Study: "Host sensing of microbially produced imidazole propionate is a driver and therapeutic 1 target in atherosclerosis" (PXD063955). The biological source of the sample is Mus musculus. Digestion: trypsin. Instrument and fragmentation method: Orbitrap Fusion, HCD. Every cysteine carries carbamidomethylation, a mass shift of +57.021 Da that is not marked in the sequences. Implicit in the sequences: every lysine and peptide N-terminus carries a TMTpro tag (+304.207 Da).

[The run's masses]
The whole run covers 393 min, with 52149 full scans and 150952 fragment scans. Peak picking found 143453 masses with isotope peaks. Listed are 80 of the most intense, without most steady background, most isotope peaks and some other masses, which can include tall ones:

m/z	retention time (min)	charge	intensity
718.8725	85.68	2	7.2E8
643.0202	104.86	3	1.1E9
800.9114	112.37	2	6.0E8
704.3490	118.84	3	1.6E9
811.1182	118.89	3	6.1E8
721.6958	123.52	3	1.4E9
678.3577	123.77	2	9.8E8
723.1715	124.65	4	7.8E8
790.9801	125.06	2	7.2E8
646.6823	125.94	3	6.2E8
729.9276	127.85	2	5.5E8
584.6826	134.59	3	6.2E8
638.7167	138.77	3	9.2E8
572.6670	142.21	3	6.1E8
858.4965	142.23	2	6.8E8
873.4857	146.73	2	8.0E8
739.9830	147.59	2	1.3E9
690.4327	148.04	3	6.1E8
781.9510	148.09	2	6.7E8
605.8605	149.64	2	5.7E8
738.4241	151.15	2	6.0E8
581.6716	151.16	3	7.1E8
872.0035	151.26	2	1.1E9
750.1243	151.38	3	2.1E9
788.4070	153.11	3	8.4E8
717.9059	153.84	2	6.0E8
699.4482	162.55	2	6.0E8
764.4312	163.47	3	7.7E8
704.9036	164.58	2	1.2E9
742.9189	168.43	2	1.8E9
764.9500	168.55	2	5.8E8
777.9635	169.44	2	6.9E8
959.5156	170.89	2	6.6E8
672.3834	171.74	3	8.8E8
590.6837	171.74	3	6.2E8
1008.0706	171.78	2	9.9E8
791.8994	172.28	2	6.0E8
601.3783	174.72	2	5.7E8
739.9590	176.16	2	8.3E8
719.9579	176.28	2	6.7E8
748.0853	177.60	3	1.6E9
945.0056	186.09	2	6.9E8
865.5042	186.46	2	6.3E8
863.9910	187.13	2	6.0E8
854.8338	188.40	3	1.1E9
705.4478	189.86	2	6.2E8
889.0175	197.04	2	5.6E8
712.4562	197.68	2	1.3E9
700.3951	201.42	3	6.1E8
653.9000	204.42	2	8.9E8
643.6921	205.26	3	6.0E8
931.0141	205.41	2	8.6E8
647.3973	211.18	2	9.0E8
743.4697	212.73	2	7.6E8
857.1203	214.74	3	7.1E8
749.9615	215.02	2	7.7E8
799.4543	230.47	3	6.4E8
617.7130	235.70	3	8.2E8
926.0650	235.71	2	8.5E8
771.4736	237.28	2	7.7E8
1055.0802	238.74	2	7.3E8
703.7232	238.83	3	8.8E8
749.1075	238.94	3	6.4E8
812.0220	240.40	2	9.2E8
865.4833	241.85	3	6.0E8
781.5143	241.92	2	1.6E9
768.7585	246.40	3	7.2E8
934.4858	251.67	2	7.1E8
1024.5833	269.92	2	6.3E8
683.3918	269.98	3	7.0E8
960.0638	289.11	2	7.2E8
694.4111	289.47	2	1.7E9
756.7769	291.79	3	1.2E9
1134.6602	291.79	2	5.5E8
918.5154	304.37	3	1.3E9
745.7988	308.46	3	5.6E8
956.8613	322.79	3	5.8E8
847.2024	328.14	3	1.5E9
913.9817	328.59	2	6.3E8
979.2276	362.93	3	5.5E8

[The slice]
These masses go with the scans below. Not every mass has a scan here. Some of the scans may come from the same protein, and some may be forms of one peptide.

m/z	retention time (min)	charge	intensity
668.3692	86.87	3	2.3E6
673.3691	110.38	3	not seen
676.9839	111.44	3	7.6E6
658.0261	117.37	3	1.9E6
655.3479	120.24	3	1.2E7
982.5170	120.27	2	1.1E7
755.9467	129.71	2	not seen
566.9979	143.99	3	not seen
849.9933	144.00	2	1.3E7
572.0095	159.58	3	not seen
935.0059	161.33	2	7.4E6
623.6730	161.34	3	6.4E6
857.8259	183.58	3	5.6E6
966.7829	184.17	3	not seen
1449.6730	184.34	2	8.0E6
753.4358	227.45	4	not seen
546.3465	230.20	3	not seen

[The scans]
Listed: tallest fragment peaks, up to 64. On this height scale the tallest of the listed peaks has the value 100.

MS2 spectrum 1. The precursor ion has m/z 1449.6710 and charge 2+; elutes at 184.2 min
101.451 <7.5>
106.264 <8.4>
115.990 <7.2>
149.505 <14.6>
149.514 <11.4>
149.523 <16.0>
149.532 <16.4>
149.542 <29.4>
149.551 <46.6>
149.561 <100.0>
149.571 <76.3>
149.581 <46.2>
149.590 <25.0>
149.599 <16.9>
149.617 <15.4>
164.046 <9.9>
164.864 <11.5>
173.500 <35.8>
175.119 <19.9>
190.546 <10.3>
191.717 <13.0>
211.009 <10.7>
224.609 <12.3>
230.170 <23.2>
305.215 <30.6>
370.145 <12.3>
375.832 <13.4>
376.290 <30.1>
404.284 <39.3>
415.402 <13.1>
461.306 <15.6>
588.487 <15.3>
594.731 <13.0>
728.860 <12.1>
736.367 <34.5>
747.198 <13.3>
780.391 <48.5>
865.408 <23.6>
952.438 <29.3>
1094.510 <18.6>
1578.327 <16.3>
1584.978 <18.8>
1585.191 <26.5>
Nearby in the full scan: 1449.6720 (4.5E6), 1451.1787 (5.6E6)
Labelled peaks:
| m/z | ion |
|---|---|
| 175.119 | y1 +R |
| 780.391 | y6 |
| 1094.510 | y9 +AQD |
| 404.284 | b1 +V |
| 461.306 | b2 +G |
| 736.367 | b4 +CD |
| 865.408 | b5 +E |
| 952.438 | b6 +S |
| 376.290 | a1 |
| 305.215 | whole tag |
Candidate sequences:
1) VGCDESPSPSEQQVAQDTEEVFR (prob. 0.90)

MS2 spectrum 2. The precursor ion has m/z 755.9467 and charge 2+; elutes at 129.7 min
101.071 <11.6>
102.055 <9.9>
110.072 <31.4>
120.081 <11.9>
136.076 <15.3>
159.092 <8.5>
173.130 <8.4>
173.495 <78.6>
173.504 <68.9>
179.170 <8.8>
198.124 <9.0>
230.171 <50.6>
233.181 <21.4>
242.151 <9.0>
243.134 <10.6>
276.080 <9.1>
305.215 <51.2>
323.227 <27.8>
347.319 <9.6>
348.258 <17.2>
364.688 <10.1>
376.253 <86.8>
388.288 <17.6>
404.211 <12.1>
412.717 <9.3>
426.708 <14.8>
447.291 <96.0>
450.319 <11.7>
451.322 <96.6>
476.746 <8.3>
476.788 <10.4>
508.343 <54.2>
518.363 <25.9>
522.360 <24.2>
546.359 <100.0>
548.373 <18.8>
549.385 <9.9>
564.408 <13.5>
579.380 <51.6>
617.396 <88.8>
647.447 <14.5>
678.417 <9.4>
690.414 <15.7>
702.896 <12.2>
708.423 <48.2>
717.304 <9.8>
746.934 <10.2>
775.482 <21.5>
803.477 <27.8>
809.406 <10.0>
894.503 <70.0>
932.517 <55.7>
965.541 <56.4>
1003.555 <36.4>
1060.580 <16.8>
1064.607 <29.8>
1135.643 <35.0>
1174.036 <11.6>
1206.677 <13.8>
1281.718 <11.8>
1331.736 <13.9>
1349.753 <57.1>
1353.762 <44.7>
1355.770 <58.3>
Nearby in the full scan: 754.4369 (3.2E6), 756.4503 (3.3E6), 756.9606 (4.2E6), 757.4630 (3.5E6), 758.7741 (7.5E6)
Labelled peaks:
| m/z | ion |
|---|---|
| 451.322 | y1 +K |
| 508.343 | y2 +G |
| 579.380 | y3 +A |
| 708.423 | y4 +E |
| 894.503 | y5 +W |
| 965.541 | y6 +A |
| 1064.607 | y7 +V |
| 1135.643 | y8 +A |
| 376.253 | b1 +A |
| 447.291 | b2 +A |
| 546.359 | b3 +V |
| 617.396 | b4 +A |
| 803.477 | b5 +W |
| 932.517 | b6 +E |
| 1003.555 | b7 +A |
| 1060.580 | b8 +G |
| 690.414 | y4-H2O |
| 348.258 | a1 |
| 518.363 | a3 |
| 775.482 | a5 |
| 242.151 | int AVA |
| 102.055 | Imm-E |
| 159.092 | Imm-W |
| 305.215 | whole tag |
Candidate sequences:
1) AAVAWEAGK (prob. 0.90)

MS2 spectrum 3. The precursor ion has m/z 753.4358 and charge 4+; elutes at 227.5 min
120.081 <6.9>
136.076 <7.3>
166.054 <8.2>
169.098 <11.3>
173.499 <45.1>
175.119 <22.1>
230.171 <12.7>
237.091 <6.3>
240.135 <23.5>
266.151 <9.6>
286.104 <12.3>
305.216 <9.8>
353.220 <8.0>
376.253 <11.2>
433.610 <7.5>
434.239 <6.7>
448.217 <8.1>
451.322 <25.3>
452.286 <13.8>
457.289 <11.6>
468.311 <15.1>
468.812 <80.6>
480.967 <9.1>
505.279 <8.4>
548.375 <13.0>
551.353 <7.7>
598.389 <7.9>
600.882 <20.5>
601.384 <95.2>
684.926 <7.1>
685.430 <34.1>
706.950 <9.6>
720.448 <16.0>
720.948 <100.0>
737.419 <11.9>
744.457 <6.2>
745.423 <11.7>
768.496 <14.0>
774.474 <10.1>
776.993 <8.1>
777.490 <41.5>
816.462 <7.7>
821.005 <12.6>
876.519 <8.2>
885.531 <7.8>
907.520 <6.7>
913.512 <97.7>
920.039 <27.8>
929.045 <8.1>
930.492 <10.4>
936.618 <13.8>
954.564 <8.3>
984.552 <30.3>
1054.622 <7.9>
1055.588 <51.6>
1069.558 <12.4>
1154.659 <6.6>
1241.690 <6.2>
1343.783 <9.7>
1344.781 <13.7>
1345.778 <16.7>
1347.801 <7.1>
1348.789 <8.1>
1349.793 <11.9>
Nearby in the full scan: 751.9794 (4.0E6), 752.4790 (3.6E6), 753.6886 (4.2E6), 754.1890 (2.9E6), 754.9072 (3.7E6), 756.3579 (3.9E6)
Labelled peaks:
| m/z | ion |
|---|---|
| 175.119 | y1 +R |
| 448.217 | y4 +SAD |
| 745.423 | y7 +ALL |
| 816.462 | y8 +A |
| 913.512 | y9 +P |
| 984.552 | y10 +A |
| 1055.588 | y11 +A |
| 1154.659 | y12 +V |
| 1241.690 | y13 +S |
| 936.618 | b3 +QAK |
| 468.812 | b3++ |
| 601.384 | b6++ +PPA |
| 685.430 | b8++ +PA |
| 720.948 | b9++ +A |
| 777.490 | b10++ +I |
| 821.005 | b11++ +S |
| 885.531 | b12++ +E |
| 929.045 | b13++ +S |
| 876.519 | b12-H2O++ |
| 920.039 | b13-H2O++ |
| 169.098 | int PA |
| 240.135 | int APA |
| 266.151 | int PPA |
| 353.220 | int PAAI |
| 434.239 | int PPAPA |
| 505.279 | int PPAPAA |
| 305.216 | whole tag |
Candidate sequences:
1) QAKPPAPAAISESVAAPAALLSADR (prob. 0.95)
Probable co-eluting peptide: FVADGIFK (2+, m/z 752.96): y1 451.322, b2 551.353, y2 598.389, b4 737.419, y4 768.496, b6 907.520, y6 954.564

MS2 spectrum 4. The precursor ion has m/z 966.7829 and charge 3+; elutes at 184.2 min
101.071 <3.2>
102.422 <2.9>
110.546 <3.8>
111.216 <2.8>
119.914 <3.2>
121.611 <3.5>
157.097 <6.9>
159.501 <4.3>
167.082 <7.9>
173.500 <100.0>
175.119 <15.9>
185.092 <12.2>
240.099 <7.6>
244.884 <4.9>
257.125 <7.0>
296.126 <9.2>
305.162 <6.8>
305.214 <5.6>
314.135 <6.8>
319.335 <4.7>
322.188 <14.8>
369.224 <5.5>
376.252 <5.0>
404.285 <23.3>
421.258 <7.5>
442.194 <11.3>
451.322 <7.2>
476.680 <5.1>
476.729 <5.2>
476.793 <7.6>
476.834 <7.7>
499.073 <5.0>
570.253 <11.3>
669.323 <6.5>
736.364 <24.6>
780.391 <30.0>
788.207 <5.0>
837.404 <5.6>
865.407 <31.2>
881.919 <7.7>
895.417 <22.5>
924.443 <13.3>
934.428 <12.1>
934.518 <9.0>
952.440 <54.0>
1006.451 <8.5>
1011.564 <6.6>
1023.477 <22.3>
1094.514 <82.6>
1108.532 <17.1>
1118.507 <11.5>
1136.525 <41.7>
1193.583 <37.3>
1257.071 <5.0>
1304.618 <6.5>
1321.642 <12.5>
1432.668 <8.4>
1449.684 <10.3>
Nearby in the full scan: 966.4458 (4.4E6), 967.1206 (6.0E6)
Same neutral mass as scan 1, in a different charge state and at about the same time. The peaks in common include scan 1's b1, b4, b5, b6, y1, y6 and y9.
Labelled peaks:
| m/z | ion |
|---|---|
| 175.119 | y1 +R |
| 322.188 | y2 +F |
| 421.258 | y3 +V |
| 780.391 | y6 +TEE |
| 895.417 | y7 +D |
| 1023.477 | y8 +Q |
| 1094.514 | y9 +A |
| 1193.583 | y10 +V |
| 1321.642 | y11 +Q |
| 881.919 | y15++ |
| 404.285 | b1 +V |
| 736.364 | b4 +GCD |
| 865.407 | b5 +E |
| 952.440 | b6 +S |
| 1136.525 | b8 +PS |
| 305.162 | y2-NH3 |
| 1006.451 | y8-NH3 |
| 1304.618 | y11-NH3 |
| 1432.668 | y12-NH3 |
| 934.428 | b6-H2O |
| 1118.507 | b8-H2O |
| 924.443 | a6 |
| 1108.532 | a8 |
| 1449.684 | precursor++ |
| 157.097 | int SP-CO |
| 167.082 | int SP-H2O |
| 185.092 | int SP |
| 257.125 | int QQ |
| 296.126 | int ESP-H2O |
| 314.135 | int ESP |
| 442.194 | int PSEQ |
| 570.253 | int PSEQQ |
| 669.323 | int PSEQQV |
| 101.071 | Imm-Q |
| 305.214 | whole tag |
Candidate sequences:
1) VGCDESPSPSEQQVAQDTEEVFR (prob. 0.99)

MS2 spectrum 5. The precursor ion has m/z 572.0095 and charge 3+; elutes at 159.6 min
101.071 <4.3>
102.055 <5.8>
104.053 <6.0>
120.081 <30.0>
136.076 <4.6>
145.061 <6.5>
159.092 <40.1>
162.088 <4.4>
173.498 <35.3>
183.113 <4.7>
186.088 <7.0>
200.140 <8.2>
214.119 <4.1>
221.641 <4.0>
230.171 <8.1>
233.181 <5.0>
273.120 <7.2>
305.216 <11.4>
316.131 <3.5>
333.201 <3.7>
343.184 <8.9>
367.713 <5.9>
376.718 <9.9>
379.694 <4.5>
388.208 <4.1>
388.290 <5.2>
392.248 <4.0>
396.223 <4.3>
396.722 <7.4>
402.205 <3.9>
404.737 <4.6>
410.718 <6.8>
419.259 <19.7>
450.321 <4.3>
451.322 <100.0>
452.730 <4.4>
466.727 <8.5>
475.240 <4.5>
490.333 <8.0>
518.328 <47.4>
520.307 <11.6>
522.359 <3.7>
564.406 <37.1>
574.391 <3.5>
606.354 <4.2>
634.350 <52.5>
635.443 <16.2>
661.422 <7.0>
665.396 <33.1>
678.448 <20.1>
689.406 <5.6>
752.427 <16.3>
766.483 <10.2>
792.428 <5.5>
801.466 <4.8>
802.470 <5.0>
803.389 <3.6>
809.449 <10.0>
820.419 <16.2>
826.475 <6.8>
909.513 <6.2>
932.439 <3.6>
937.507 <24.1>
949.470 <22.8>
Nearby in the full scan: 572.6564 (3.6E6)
Labelled peaks:
| m/z | ion |
|---|---|
| 451.322 | y1 +K |
| 564.406 | y2 +I |
| 678.448 | y3 +N |
| 419.259 | b1 +N |
| 518.328 | b2 +V |
| 665.396 | b3 +F |
| 752.427 | b4 +S |
| 809.449 | b5 +G |
| 937.507 | b6 +Q |
| 661.422 | y3-NH3 |
| 792.428 | b5-NH3 |
| 490.333 | a2 |
| 909.513 | a6 |
| 145.061 | int SG |
| 186.088 | int GQ |
| 214.119 | int VN |
| 273.120 | int SGQ |
| 101.071 | Imm-Q |
| 120.081 | Imm-F |
| 305.216 | whole tag |
Candidate sequences:
1) NVFSGQVNIK (prob. 0.99)
Probable co-eluting peptide: SQNWEMAIK (3+, m/z 572.32): b2 520.307, b3 634.350, y3 635.443, y4 766.483, b5 949.470

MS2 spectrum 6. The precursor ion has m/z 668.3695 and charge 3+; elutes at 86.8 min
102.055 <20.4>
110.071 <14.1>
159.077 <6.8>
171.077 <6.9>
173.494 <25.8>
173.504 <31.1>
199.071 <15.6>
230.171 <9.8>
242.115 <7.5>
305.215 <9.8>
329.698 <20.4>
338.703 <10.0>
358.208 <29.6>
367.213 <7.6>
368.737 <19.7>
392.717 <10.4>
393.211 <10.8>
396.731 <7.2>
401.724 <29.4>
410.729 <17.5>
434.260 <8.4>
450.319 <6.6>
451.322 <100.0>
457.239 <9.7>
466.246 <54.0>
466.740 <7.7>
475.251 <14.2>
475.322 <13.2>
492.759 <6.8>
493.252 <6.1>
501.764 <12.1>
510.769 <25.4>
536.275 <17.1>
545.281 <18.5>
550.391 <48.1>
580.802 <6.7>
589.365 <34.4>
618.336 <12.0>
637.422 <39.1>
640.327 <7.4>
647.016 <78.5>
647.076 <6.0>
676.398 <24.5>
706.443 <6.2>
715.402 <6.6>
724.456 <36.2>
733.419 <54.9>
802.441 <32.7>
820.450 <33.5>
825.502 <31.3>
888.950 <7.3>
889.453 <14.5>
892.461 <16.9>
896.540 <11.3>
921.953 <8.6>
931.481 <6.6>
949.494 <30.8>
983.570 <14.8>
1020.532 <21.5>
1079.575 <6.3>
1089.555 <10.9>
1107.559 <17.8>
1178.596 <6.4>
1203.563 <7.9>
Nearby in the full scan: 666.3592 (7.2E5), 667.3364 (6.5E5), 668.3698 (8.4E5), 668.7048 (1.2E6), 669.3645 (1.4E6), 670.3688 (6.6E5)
Labelled peaks:
| m/z | ion |
|---|---|
| 451.322 | y1 +K |
| 550.391 | y2 +V |
| 637.422 | y3 +S |
| 724.456 | y4 +S |
| 825.502 | y5 +T |
| 896.540 | y6 +A |
| 983.570 | y7 +S |
| 475.322 | b2 +GL |
| 589.365 | b3 +N |
| 676.398 | b4 +S |
| 733.419 | b5 +G |
| 820.450 | b6 +S |
| 949.494 | b7 +E |
| 1020.532 | b8 +A |
| 1107.559 | b9 +S |
| 1178.596 | b10 +A |
| 706.443 | y4-H2O |
| 715.402 | b5-H2O |
| 802.441 | b6-H2O |
| 931.481 | b7-H2O |
| 1089.555 | b9-H2O |
| 1079.575 | a9 |
| 159.077 | int AS |
| 102.055 | Imm-E |
| 305.215 | whole tag |
Candidate sequences:
1) GLNSGSEASATSSVK (prob. 0.99)

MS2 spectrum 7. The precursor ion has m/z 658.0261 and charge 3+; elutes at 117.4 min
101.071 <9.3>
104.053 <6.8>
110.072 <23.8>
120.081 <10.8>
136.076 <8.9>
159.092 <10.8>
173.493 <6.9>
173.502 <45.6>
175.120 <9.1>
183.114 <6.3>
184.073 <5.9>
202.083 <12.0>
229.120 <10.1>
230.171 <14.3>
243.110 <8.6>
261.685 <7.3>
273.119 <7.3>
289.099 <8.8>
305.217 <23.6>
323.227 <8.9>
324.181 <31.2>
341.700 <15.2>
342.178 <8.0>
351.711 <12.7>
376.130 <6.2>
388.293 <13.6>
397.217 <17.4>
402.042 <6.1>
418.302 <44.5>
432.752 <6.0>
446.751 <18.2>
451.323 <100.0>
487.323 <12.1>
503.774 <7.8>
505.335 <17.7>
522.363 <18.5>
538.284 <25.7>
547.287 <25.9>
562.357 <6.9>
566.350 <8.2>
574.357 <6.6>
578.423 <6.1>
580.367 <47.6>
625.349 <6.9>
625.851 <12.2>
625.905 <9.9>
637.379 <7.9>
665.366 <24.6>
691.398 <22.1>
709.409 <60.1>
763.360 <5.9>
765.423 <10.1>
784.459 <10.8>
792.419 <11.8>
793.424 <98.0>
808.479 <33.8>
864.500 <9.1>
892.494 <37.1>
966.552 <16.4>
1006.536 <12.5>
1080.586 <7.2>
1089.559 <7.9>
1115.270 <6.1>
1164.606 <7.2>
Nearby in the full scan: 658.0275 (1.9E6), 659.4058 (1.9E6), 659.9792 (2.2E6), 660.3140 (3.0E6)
Labelled peaks:
| m/z | ion |
|---|---|
| 451.323 | y1 +K |
| 580.367 | y2 +E |
| 709.409 | y3 +E |
| 808.479 | y4 +V |
| 966.552 | y6 +SA |
| 1080.586 | y7 +N |
| 418.302 | b1 +I |
| 505.335 | b2 +S |
| 665.366 | b3 +C |
| 793.424 | b4 +Q |
| 892.494 | b5 +V |
| 1006.536 | b6 +N |
| 1164.606 | b8 +SA |
| 562.357 | y2-H2O |
| 691.398 | y3-H2O |
| 487.323 | b2-H2O |
| 864.500 | a5 |
| 184.073 | int NS-H2O |
| 202.083 | int NS |
| 229.120 | int VE |
| 273.119 | int NSA |
| 289.099 | int CQ |
| 342.178 | int QVN |
| 376.130 | int SCQ |
| 101.071 | Imm-Q |
| 305.217 | whole tag |
Candidate sequences:
1) ISCQVNSAVEEK (prob. 0.99)

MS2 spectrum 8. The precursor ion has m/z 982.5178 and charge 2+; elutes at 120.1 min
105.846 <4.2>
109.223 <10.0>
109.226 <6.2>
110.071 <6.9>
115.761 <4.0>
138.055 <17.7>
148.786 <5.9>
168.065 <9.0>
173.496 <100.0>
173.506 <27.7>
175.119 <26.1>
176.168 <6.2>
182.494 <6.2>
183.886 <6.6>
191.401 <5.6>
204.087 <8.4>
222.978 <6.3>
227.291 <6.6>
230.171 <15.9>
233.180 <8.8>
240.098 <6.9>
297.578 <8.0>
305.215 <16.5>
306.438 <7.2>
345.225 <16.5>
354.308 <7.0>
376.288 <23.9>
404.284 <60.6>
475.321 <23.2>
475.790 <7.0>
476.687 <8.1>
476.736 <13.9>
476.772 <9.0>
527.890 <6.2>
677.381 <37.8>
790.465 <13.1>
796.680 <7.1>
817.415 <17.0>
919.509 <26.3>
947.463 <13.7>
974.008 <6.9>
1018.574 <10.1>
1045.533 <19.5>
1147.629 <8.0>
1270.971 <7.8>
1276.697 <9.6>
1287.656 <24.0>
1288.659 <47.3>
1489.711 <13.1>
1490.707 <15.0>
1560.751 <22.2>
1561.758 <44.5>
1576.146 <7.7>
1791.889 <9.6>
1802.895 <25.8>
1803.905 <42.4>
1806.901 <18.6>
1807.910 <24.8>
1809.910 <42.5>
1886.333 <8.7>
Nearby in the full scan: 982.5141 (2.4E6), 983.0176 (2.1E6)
Labelled peaks:
| m/z | ion |
|---|---|
| 175.119 | y1 +R |
| 345.225 | y3 +AV |
| 817.415 | y7 |
| 1045.533 | y9 +VE |
| 1287.656 | y11 +LE |
| 1489.711 | y13 +SD |
| 1560.751 | y14 +A |
| 404.284 | b1 +V |
| 475.321 | b2 +A |
| 677.381 | b4 +SD |
| 790.465 | b5 +L |
| 919.509 | b6 +E |
| 1018.574 | b7 +V |
| 1147.629 | b8 +E |
| 376.288 | a1 |
| 974.008 | precursor-NH3++ |
| 305.215 | whole tag |
| 1490.707 | y13 isotope |
Candidate sequences:
1) VASDLEVEQNTEAVR (prob. 0.99)

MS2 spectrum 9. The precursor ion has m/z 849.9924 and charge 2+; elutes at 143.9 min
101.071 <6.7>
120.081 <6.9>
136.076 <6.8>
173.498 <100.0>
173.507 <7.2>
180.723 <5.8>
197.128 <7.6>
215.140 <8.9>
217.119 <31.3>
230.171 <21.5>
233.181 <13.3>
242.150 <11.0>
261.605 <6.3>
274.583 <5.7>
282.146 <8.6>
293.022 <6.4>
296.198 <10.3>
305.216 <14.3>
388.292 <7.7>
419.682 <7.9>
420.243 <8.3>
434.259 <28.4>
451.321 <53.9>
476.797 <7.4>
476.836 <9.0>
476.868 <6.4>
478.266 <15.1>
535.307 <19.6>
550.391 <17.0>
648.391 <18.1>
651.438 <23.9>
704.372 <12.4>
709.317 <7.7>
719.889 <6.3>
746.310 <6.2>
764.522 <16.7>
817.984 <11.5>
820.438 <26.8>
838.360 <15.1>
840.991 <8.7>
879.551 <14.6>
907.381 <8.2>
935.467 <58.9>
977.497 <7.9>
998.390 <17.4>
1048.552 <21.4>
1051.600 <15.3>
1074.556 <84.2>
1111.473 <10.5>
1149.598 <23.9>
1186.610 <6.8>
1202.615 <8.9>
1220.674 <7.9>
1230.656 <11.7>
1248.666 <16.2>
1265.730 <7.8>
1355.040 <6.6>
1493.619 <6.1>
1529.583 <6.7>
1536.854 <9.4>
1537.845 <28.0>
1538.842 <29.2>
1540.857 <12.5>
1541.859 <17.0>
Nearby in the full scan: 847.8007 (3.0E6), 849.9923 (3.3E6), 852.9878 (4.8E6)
Labelled peaks:
| m/z | ion |
|---|---|
| 451.321 | y1 +K |
| 550.391 | y2 +V |
| 651.438 | y3 +T |
| 764.522 | y4 +I |
| 879.551 | y5 +D |
| 1051.600 | y7 +GD |
| 1265.730 | y9 +TL |
| 434.259 | b1 +E |
| 535.307 | b2 +T |
| 648.391 | b3 +L |
| 820.438 | b5 +GD |
| 935.467 | b6 +D |
| 1048.552 | b7 +I |
| 1149.598 | b8 +T |
| 1248.666 | b9 +V |
| 1230.656 | b9-H2O |
| 1220.674 | a9 |
| 840.991 | precursor-H2O++ |
| 305.216 | whole tag |
Candidate sequences:
1) ETLGDDITVK (prob. 0.99)

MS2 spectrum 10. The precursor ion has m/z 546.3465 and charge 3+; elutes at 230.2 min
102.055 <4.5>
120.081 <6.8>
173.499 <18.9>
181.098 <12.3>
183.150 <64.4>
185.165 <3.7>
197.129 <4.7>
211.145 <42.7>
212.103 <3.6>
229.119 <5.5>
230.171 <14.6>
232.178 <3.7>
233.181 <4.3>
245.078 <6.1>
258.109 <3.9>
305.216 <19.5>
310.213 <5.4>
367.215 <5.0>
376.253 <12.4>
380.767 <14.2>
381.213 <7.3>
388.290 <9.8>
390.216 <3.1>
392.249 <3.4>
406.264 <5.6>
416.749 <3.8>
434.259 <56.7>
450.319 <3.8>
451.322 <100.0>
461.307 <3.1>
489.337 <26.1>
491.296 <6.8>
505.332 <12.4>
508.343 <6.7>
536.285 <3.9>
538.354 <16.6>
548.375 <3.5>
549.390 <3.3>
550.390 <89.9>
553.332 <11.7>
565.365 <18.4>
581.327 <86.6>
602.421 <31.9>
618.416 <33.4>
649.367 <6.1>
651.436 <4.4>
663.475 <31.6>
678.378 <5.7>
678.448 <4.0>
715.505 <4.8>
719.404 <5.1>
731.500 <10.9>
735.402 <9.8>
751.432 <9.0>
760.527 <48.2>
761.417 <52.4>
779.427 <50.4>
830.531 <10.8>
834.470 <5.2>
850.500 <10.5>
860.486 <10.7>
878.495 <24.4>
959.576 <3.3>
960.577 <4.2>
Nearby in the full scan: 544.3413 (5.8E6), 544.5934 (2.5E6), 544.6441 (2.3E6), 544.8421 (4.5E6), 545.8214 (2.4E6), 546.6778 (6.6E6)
Labelled peaks:
| m/z | ion |
|---|---|
| 451.322 | y1 +K |
| 565.365 | y2 +N |
| 678.448 | y3 +L |
| 376.253 | b1 +A |
| 489.337 | b2 +L |
| 602.421 | b3 +L |
| 715.505 | b4 +I |
| 830.531 | b5 +D |
| 959.576 | b6 +E |
| 102.055 | Imm-E |
| 305.216 | whole tag |
Candidate sequences:
1) ALLIDELNK (prob. 0.90)

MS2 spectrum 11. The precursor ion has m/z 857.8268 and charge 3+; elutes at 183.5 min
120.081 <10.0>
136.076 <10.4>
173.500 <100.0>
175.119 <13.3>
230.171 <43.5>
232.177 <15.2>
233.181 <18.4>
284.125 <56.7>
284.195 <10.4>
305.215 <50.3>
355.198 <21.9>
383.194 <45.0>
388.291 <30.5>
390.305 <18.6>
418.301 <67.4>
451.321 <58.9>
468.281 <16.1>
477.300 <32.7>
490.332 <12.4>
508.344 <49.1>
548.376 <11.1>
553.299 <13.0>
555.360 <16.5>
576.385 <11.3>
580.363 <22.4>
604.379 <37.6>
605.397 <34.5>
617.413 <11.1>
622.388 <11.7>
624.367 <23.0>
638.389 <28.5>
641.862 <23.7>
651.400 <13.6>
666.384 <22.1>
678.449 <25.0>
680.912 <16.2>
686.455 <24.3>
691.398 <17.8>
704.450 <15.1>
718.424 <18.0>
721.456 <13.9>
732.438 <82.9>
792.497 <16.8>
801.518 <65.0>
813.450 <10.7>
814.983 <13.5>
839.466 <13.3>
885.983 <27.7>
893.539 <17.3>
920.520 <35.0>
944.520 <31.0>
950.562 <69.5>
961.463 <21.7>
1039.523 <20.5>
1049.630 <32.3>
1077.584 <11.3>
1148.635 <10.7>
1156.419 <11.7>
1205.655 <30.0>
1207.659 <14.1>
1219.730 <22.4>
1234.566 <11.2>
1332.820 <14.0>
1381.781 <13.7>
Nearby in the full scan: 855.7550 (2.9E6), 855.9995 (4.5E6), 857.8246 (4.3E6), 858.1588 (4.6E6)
Labelled peaks:
| m/z | ion |
|---|---|
| 548.376 | y2 +KP |
| 605.397 | y3 +G |
| 801.518 | y5 +PV |
| 617.413 | y6++ +K |
| 920.520 | y11++ |
| 1077.584 | y13++ +WQ |
| 418.301 | b1 +L |
| 604.379 | b2 +W |
| 732.438 | b3 +Q |
| 944.520 | b5 +PD |
| 885.983 | b9++ |
| 686.455 | y4-H2O |
| 390.305 | a1 |
| 576.385 | a2 |
| 284.125 | int PDA |
| 792.497 | int YKPV |
| 1039.523 | int PDACYK |
| 136.076 | Imm-Y |
| 305.215 | whole tag |
Candidate sequences:
1) LWQPDACYKPVGKP (prob. 0.99)

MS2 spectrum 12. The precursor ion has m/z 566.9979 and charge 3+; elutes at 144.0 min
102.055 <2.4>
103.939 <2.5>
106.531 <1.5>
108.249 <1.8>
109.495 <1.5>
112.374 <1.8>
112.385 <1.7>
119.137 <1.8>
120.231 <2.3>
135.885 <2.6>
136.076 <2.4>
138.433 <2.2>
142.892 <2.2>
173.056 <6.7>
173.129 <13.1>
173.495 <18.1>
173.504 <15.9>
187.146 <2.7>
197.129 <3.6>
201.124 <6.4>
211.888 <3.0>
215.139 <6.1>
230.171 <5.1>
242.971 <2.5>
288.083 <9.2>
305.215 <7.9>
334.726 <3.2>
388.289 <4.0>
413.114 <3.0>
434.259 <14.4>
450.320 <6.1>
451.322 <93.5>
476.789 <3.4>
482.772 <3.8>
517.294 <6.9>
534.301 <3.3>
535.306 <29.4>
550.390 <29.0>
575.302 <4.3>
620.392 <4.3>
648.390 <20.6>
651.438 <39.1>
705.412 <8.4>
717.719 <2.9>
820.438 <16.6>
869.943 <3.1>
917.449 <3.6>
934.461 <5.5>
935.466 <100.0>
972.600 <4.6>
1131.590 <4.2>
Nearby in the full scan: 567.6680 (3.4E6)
Same neutral mass as scan 9, in a different charge state and at about the same time. Shared peaks include scan 9's b1, b2, b3, b5, b6, y1, y2 and y3.
Labelled peaks:
| m/z | ion |
|---|---|
| 451.322 | y1 +K |
| 550.390 | y2 +V |
| 651.438 | y3 +T |
| 434.259 | b1 +E |
| 535.306 | b2 +T |
| 648.390 | b3 +L |
| 705.412 | b4 +G |
| 820.438 | b5 +D |
| 935.466 | b6 +D |
| 517.294 | b2-H2O |
| 917.449 | b6-H2O |
| 1131.590 | b8-H2O |
| 620.392 | a3 |
| 173.056 | int GD |
| 173.129 | int TV-CO |
| 187.146 | int TL-CO |
| 197.129 | int TL-H2O |
| 201.124 | int TV |
| 215.139 | int TL |
| 288.083 | int GDD |
| 102.055 | Imm-E |
| 305.215 | whole tag |
Candidate sequences:
1) ETLGDDITVK (prob. 0.99)

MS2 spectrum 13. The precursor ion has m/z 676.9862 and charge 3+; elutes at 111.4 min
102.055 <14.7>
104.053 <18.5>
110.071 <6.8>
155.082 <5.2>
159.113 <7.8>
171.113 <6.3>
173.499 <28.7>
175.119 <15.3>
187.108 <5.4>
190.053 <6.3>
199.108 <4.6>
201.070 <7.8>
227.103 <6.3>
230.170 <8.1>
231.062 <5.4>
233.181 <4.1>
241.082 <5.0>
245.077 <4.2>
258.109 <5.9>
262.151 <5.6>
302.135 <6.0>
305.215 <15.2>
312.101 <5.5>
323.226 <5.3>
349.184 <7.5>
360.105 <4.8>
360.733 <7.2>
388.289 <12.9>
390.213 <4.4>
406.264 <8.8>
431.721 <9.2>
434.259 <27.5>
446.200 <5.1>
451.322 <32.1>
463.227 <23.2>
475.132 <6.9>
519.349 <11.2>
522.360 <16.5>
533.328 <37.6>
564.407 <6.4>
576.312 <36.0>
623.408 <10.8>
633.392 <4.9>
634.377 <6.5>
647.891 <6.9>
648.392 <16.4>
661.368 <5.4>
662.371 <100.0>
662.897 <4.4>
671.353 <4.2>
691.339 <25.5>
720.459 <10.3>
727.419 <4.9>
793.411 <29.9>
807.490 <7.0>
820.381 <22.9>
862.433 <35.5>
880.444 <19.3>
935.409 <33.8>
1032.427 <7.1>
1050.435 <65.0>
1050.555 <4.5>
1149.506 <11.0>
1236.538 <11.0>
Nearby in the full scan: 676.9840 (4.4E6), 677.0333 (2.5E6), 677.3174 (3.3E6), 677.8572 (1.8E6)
Labelled peaks:
| m/z | ion |
|---|---|
| 175.119 | y1 +R |
| 262.151 | y2 +S |
| 349.184 | y3 +S |
| 463.227 | y4 +N |
| 576.312 | y5 +I |
| 691.339 | y6 +D |
| 820.381 | y7 +E |
| 935.409 | y8 +D |
| 1050.435 | y9 +D |
| 1149.506 | y10 +V |
| 1236.538 | y11 +S |
| 434.259 | b1 +E |
| 533.328 | b2 +V |
| 662.371 | b3 +E |
| 793.411 | b4 +M |
| 880.444 | b5 +S |
| 446.200 | y4-NH3 |
| 1032.427 | y9-H2O |
| 862.433 | b5-H2O |
| 406.264 | a1 |
| 634.377 | a3 |
| 159.113 | int SV-CO |
| 187.108 | int SV |
| 231.062 | int DD |
| 245.077 | int DE |
| 302.135 | int SVD |
| 360.105 | int DDE |
| 475.132 | int DDED |
| 102.055 | Imm-E |
| 104.053 | Imm-M |
| 305.215 | whole tag |
Candidate sequences:
1) EVEMSVDDEDINSSR (prob. 0.99)

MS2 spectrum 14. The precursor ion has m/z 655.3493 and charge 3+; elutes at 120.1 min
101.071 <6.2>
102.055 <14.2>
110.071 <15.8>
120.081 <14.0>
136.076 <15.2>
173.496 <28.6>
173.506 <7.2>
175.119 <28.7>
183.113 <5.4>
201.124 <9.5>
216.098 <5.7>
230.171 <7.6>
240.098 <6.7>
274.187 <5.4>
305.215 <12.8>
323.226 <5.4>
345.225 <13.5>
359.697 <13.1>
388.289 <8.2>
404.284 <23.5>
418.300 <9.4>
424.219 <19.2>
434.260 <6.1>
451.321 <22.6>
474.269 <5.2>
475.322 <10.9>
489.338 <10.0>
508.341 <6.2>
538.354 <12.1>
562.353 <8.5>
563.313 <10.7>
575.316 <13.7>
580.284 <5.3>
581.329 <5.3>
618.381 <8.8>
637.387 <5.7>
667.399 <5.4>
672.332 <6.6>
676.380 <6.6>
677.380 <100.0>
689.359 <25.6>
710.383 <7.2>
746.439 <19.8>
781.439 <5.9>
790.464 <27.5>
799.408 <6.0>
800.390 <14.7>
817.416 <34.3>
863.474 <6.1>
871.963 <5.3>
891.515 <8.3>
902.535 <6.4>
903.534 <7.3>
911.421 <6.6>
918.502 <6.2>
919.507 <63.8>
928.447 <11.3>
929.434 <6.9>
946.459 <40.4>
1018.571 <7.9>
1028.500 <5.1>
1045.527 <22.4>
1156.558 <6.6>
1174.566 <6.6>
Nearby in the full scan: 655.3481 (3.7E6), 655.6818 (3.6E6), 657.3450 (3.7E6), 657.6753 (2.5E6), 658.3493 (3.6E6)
The same neutral mass as scan 8, at another charge and at about the same time. Recurring here: that scan's b4, b5, b6, b7, y1, y3, y7 and y9.
Labelled peaks:
| m/z | ion |
|---|---|
| 175.119 | y1 +R |
| 274.187 | y2 +V |
| 345.225 | y3 +A |
| 474.269 | y4 +E |
| 575.316 | y5 +T |
| 689.359 | y6 +N |
| 817.416 | y7 +Q |
| 946.459 | y8 +E |
| 1045.527 | y9 +V |
| 1174.566 | y10 +E |
| 404.284 | b1 +V |
| 475.322 | b2 +A |
| 562.353 | b3 +S |
| 677.380 | b4 +D |
| 790.464 | b5 +L |
| 919.507 | b6 +E |
| 1018.571 | b7 +V |
| 672.332 | y6-NH3 |
| 799.408 | y7-H2O |
| 800.390 | y7-NH3 |
| 928.447 | y8-H2O |
| 929.434 | y8-NH3 |
| 1028.500 | y9-NH3 |
| 1156.558 | y10-H2O |
| 891.515 | a6 |
| 216.098 | int NT |
| 101.071 | Imm-Q |
| 102.055 | Imm-E |
| 305.215 | whole tag |
Candidate sequences:
1) VASDLEVEQNTEAVR (prob. 0.99)

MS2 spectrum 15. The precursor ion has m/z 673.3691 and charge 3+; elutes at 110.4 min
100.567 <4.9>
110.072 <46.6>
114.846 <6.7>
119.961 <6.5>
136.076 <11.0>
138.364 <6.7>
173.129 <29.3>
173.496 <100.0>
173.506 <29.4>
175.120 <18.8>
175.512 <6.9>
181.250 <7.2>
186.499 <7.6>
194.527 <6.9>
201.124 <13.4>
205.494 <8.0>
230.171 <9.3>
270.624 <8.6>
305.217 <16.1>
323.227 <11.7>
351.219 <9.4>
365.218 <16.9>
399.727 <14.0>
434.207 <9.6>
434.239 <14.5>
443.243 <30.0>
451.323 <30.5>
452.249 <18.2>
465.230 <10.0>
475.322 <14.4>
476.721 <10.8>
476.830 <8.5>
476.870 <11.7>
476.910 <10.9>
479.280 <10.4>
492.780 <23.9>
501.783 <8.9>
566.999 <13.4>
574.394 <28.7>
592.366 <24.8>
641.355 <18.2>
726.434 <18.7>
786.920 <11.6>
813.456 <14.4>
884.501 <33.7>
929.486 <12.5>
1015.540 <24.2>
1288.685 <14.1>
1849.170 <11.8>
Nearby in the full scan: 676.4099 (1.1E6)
Labelled peaks:
| m/z | ion |
|---|---|
| 175.120 | y1 +R |
| 726.434 | y8 |
| 813.456 | y9 +S |
| 884.501 | y10 +A |
| 1015.540 | y11 +M |
| 1288.685 | y14 +SSV |
| 479.280 | b2 +SS |
| 592.366 | b3 +L |
| 365.218 | b4++ +H |
| 452.249 | b6++ +SS |
| 501.783 | b7++ +V |
| 434.239 | y10-NH3++ |
| 399.727 | b5-H2O++ |
| 443.243 | b6-H2O++ |
| 492.780 | b7-H2O++ |
| 110.072 | Imm-H |
| 305.217 | whole tag |
Candidate sequences:
1) SSLHSSVMASPGGLGAVR selected as M+1 (prob. 0.99)

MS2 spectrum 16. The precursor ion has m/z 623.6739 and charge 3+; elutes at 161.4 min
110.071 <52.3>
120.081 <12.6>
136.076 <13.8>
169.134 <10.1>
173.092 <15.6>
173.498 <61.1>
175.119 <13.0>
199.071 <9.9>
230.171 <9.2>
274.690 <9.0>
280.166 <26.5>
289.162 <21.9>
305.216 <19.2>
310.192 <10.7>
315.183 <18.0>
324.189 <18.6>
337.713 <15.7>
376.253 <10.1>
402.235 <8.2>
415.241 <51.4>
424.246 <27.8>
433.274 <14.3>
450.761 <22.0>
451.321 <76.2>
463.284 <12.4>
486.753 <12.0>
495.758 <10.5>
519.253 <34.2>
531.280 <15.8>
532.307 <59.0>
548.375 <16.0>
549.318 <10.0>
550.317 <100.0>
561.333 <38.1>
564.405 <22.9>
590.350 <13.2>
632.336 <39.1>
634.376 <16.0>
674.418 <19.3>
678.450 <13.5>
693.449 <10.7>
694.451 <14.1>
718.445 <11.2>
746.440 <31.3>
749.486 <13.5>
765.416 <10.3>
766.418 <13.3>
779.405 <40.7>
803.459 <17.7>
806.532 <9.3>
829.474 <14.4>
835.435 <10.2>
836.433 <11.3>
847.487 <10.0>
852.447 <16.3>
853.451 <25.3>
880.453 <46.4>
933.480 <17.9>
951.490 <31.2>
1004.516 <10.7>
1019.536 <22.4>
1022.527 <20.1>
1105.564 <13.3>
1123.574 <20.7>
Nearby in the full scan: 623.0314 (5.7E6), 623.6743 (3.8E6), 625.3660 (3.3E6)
Labelled peaks:
| m/z | ion |
|---|---|
| 175.119 | y1 +R |
| 289.162 | y2 +N |
| 519.253 | y4 +TE |
| 632.336 | y5 +I |
| 779.405 | y6 +F |
| 880.453 | y7 +T |
| 951.490 | y8 +A |
| 1022.527 | y9 +A |
| 1123.574 | y10 +T |
| 376.253 | b1 +A |
| 463.284 | b2 +S |
| 550.317 | b3 +S |
| 746.440 | b5 +PV |
| 847.487 | b6 +T |
| 933.480 | y8-H2O |
| 1004.516 | y9-H2O |
| 1105.564 | y10-H2O |
| 532.307 | b3-H2O |
| 829.474 | b6-H2O |
| 718.445 | a5 |
| 120.081 | Imm-F |
| 305.216 | whole tag |
Candidate sequences:
1) ASSPVTAATFITENR (prob. 0.99)
Probable co-eluting peptide: QQIESEVANLK (3+, m/z 623.03): y1 451.321, b2 561.333, y2 564.405, b3 674.418, y3 678.450, y4 749.486, b4 803.459, b6 1019.536

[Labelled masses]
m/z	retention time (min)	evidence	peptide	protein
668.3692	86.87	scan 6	GLNSGSEASATSSVK	Anln
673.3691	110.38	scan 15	SSLHSSVMASPGGLGAVR selected as M+1	Anln
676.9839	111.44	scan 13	EVEMSVDDEDINSSR	Anln
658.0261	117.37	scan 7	ISCQVNSAVEEK	Anln
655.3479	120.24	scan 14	VASDLEVEQNTEAVR	Anln
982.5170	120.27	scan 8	VASDLEVEQNTEAVR	Anln
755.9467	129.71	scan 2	AAVAWEAGK	-
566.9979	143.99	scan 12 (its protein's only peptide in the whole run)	ETLGDDITVK	Sppl2a (rests on one peptide)
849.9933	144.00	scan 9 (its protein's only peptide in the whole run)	ETLGDDITVK	Sppl2a (rests on one peptide)
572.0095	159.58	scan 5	NVFSGQVNIK	Anln
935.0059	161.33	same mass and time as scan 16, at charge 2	ASSPVTAATFITENR	Anln
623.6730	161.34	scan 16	ASSPVTAATFITENR	Anln
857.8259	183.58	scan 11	LWQPDACYKPVGKP	Anln
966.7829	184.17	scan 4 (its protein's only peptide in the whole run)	VGCDESPSPSEQQVAQDTEEVFR	Bak1 (rests on one peptide)
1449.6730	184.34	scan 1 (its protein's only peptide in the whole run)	VGCDESPSPSEQQVAQDTEEVFR	Bak1 (rests on one peptide)
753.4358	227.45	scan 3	QAKPPAPAAISESVAAPAALLSADR	Anln
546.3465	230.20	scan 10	ALLIDELNK	Anln

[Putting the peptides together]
- Scans 3, 5, 6, 7, 8, 10, 11, 13, 14, 15 and 16: 10 peptides of Anillin (Anln, Q8K298). These scans cover residues 103-142, 291-305, 529-558, 703-712, 766-774, 915-932, 973-984 and 1108-1121 of its 1121 residues.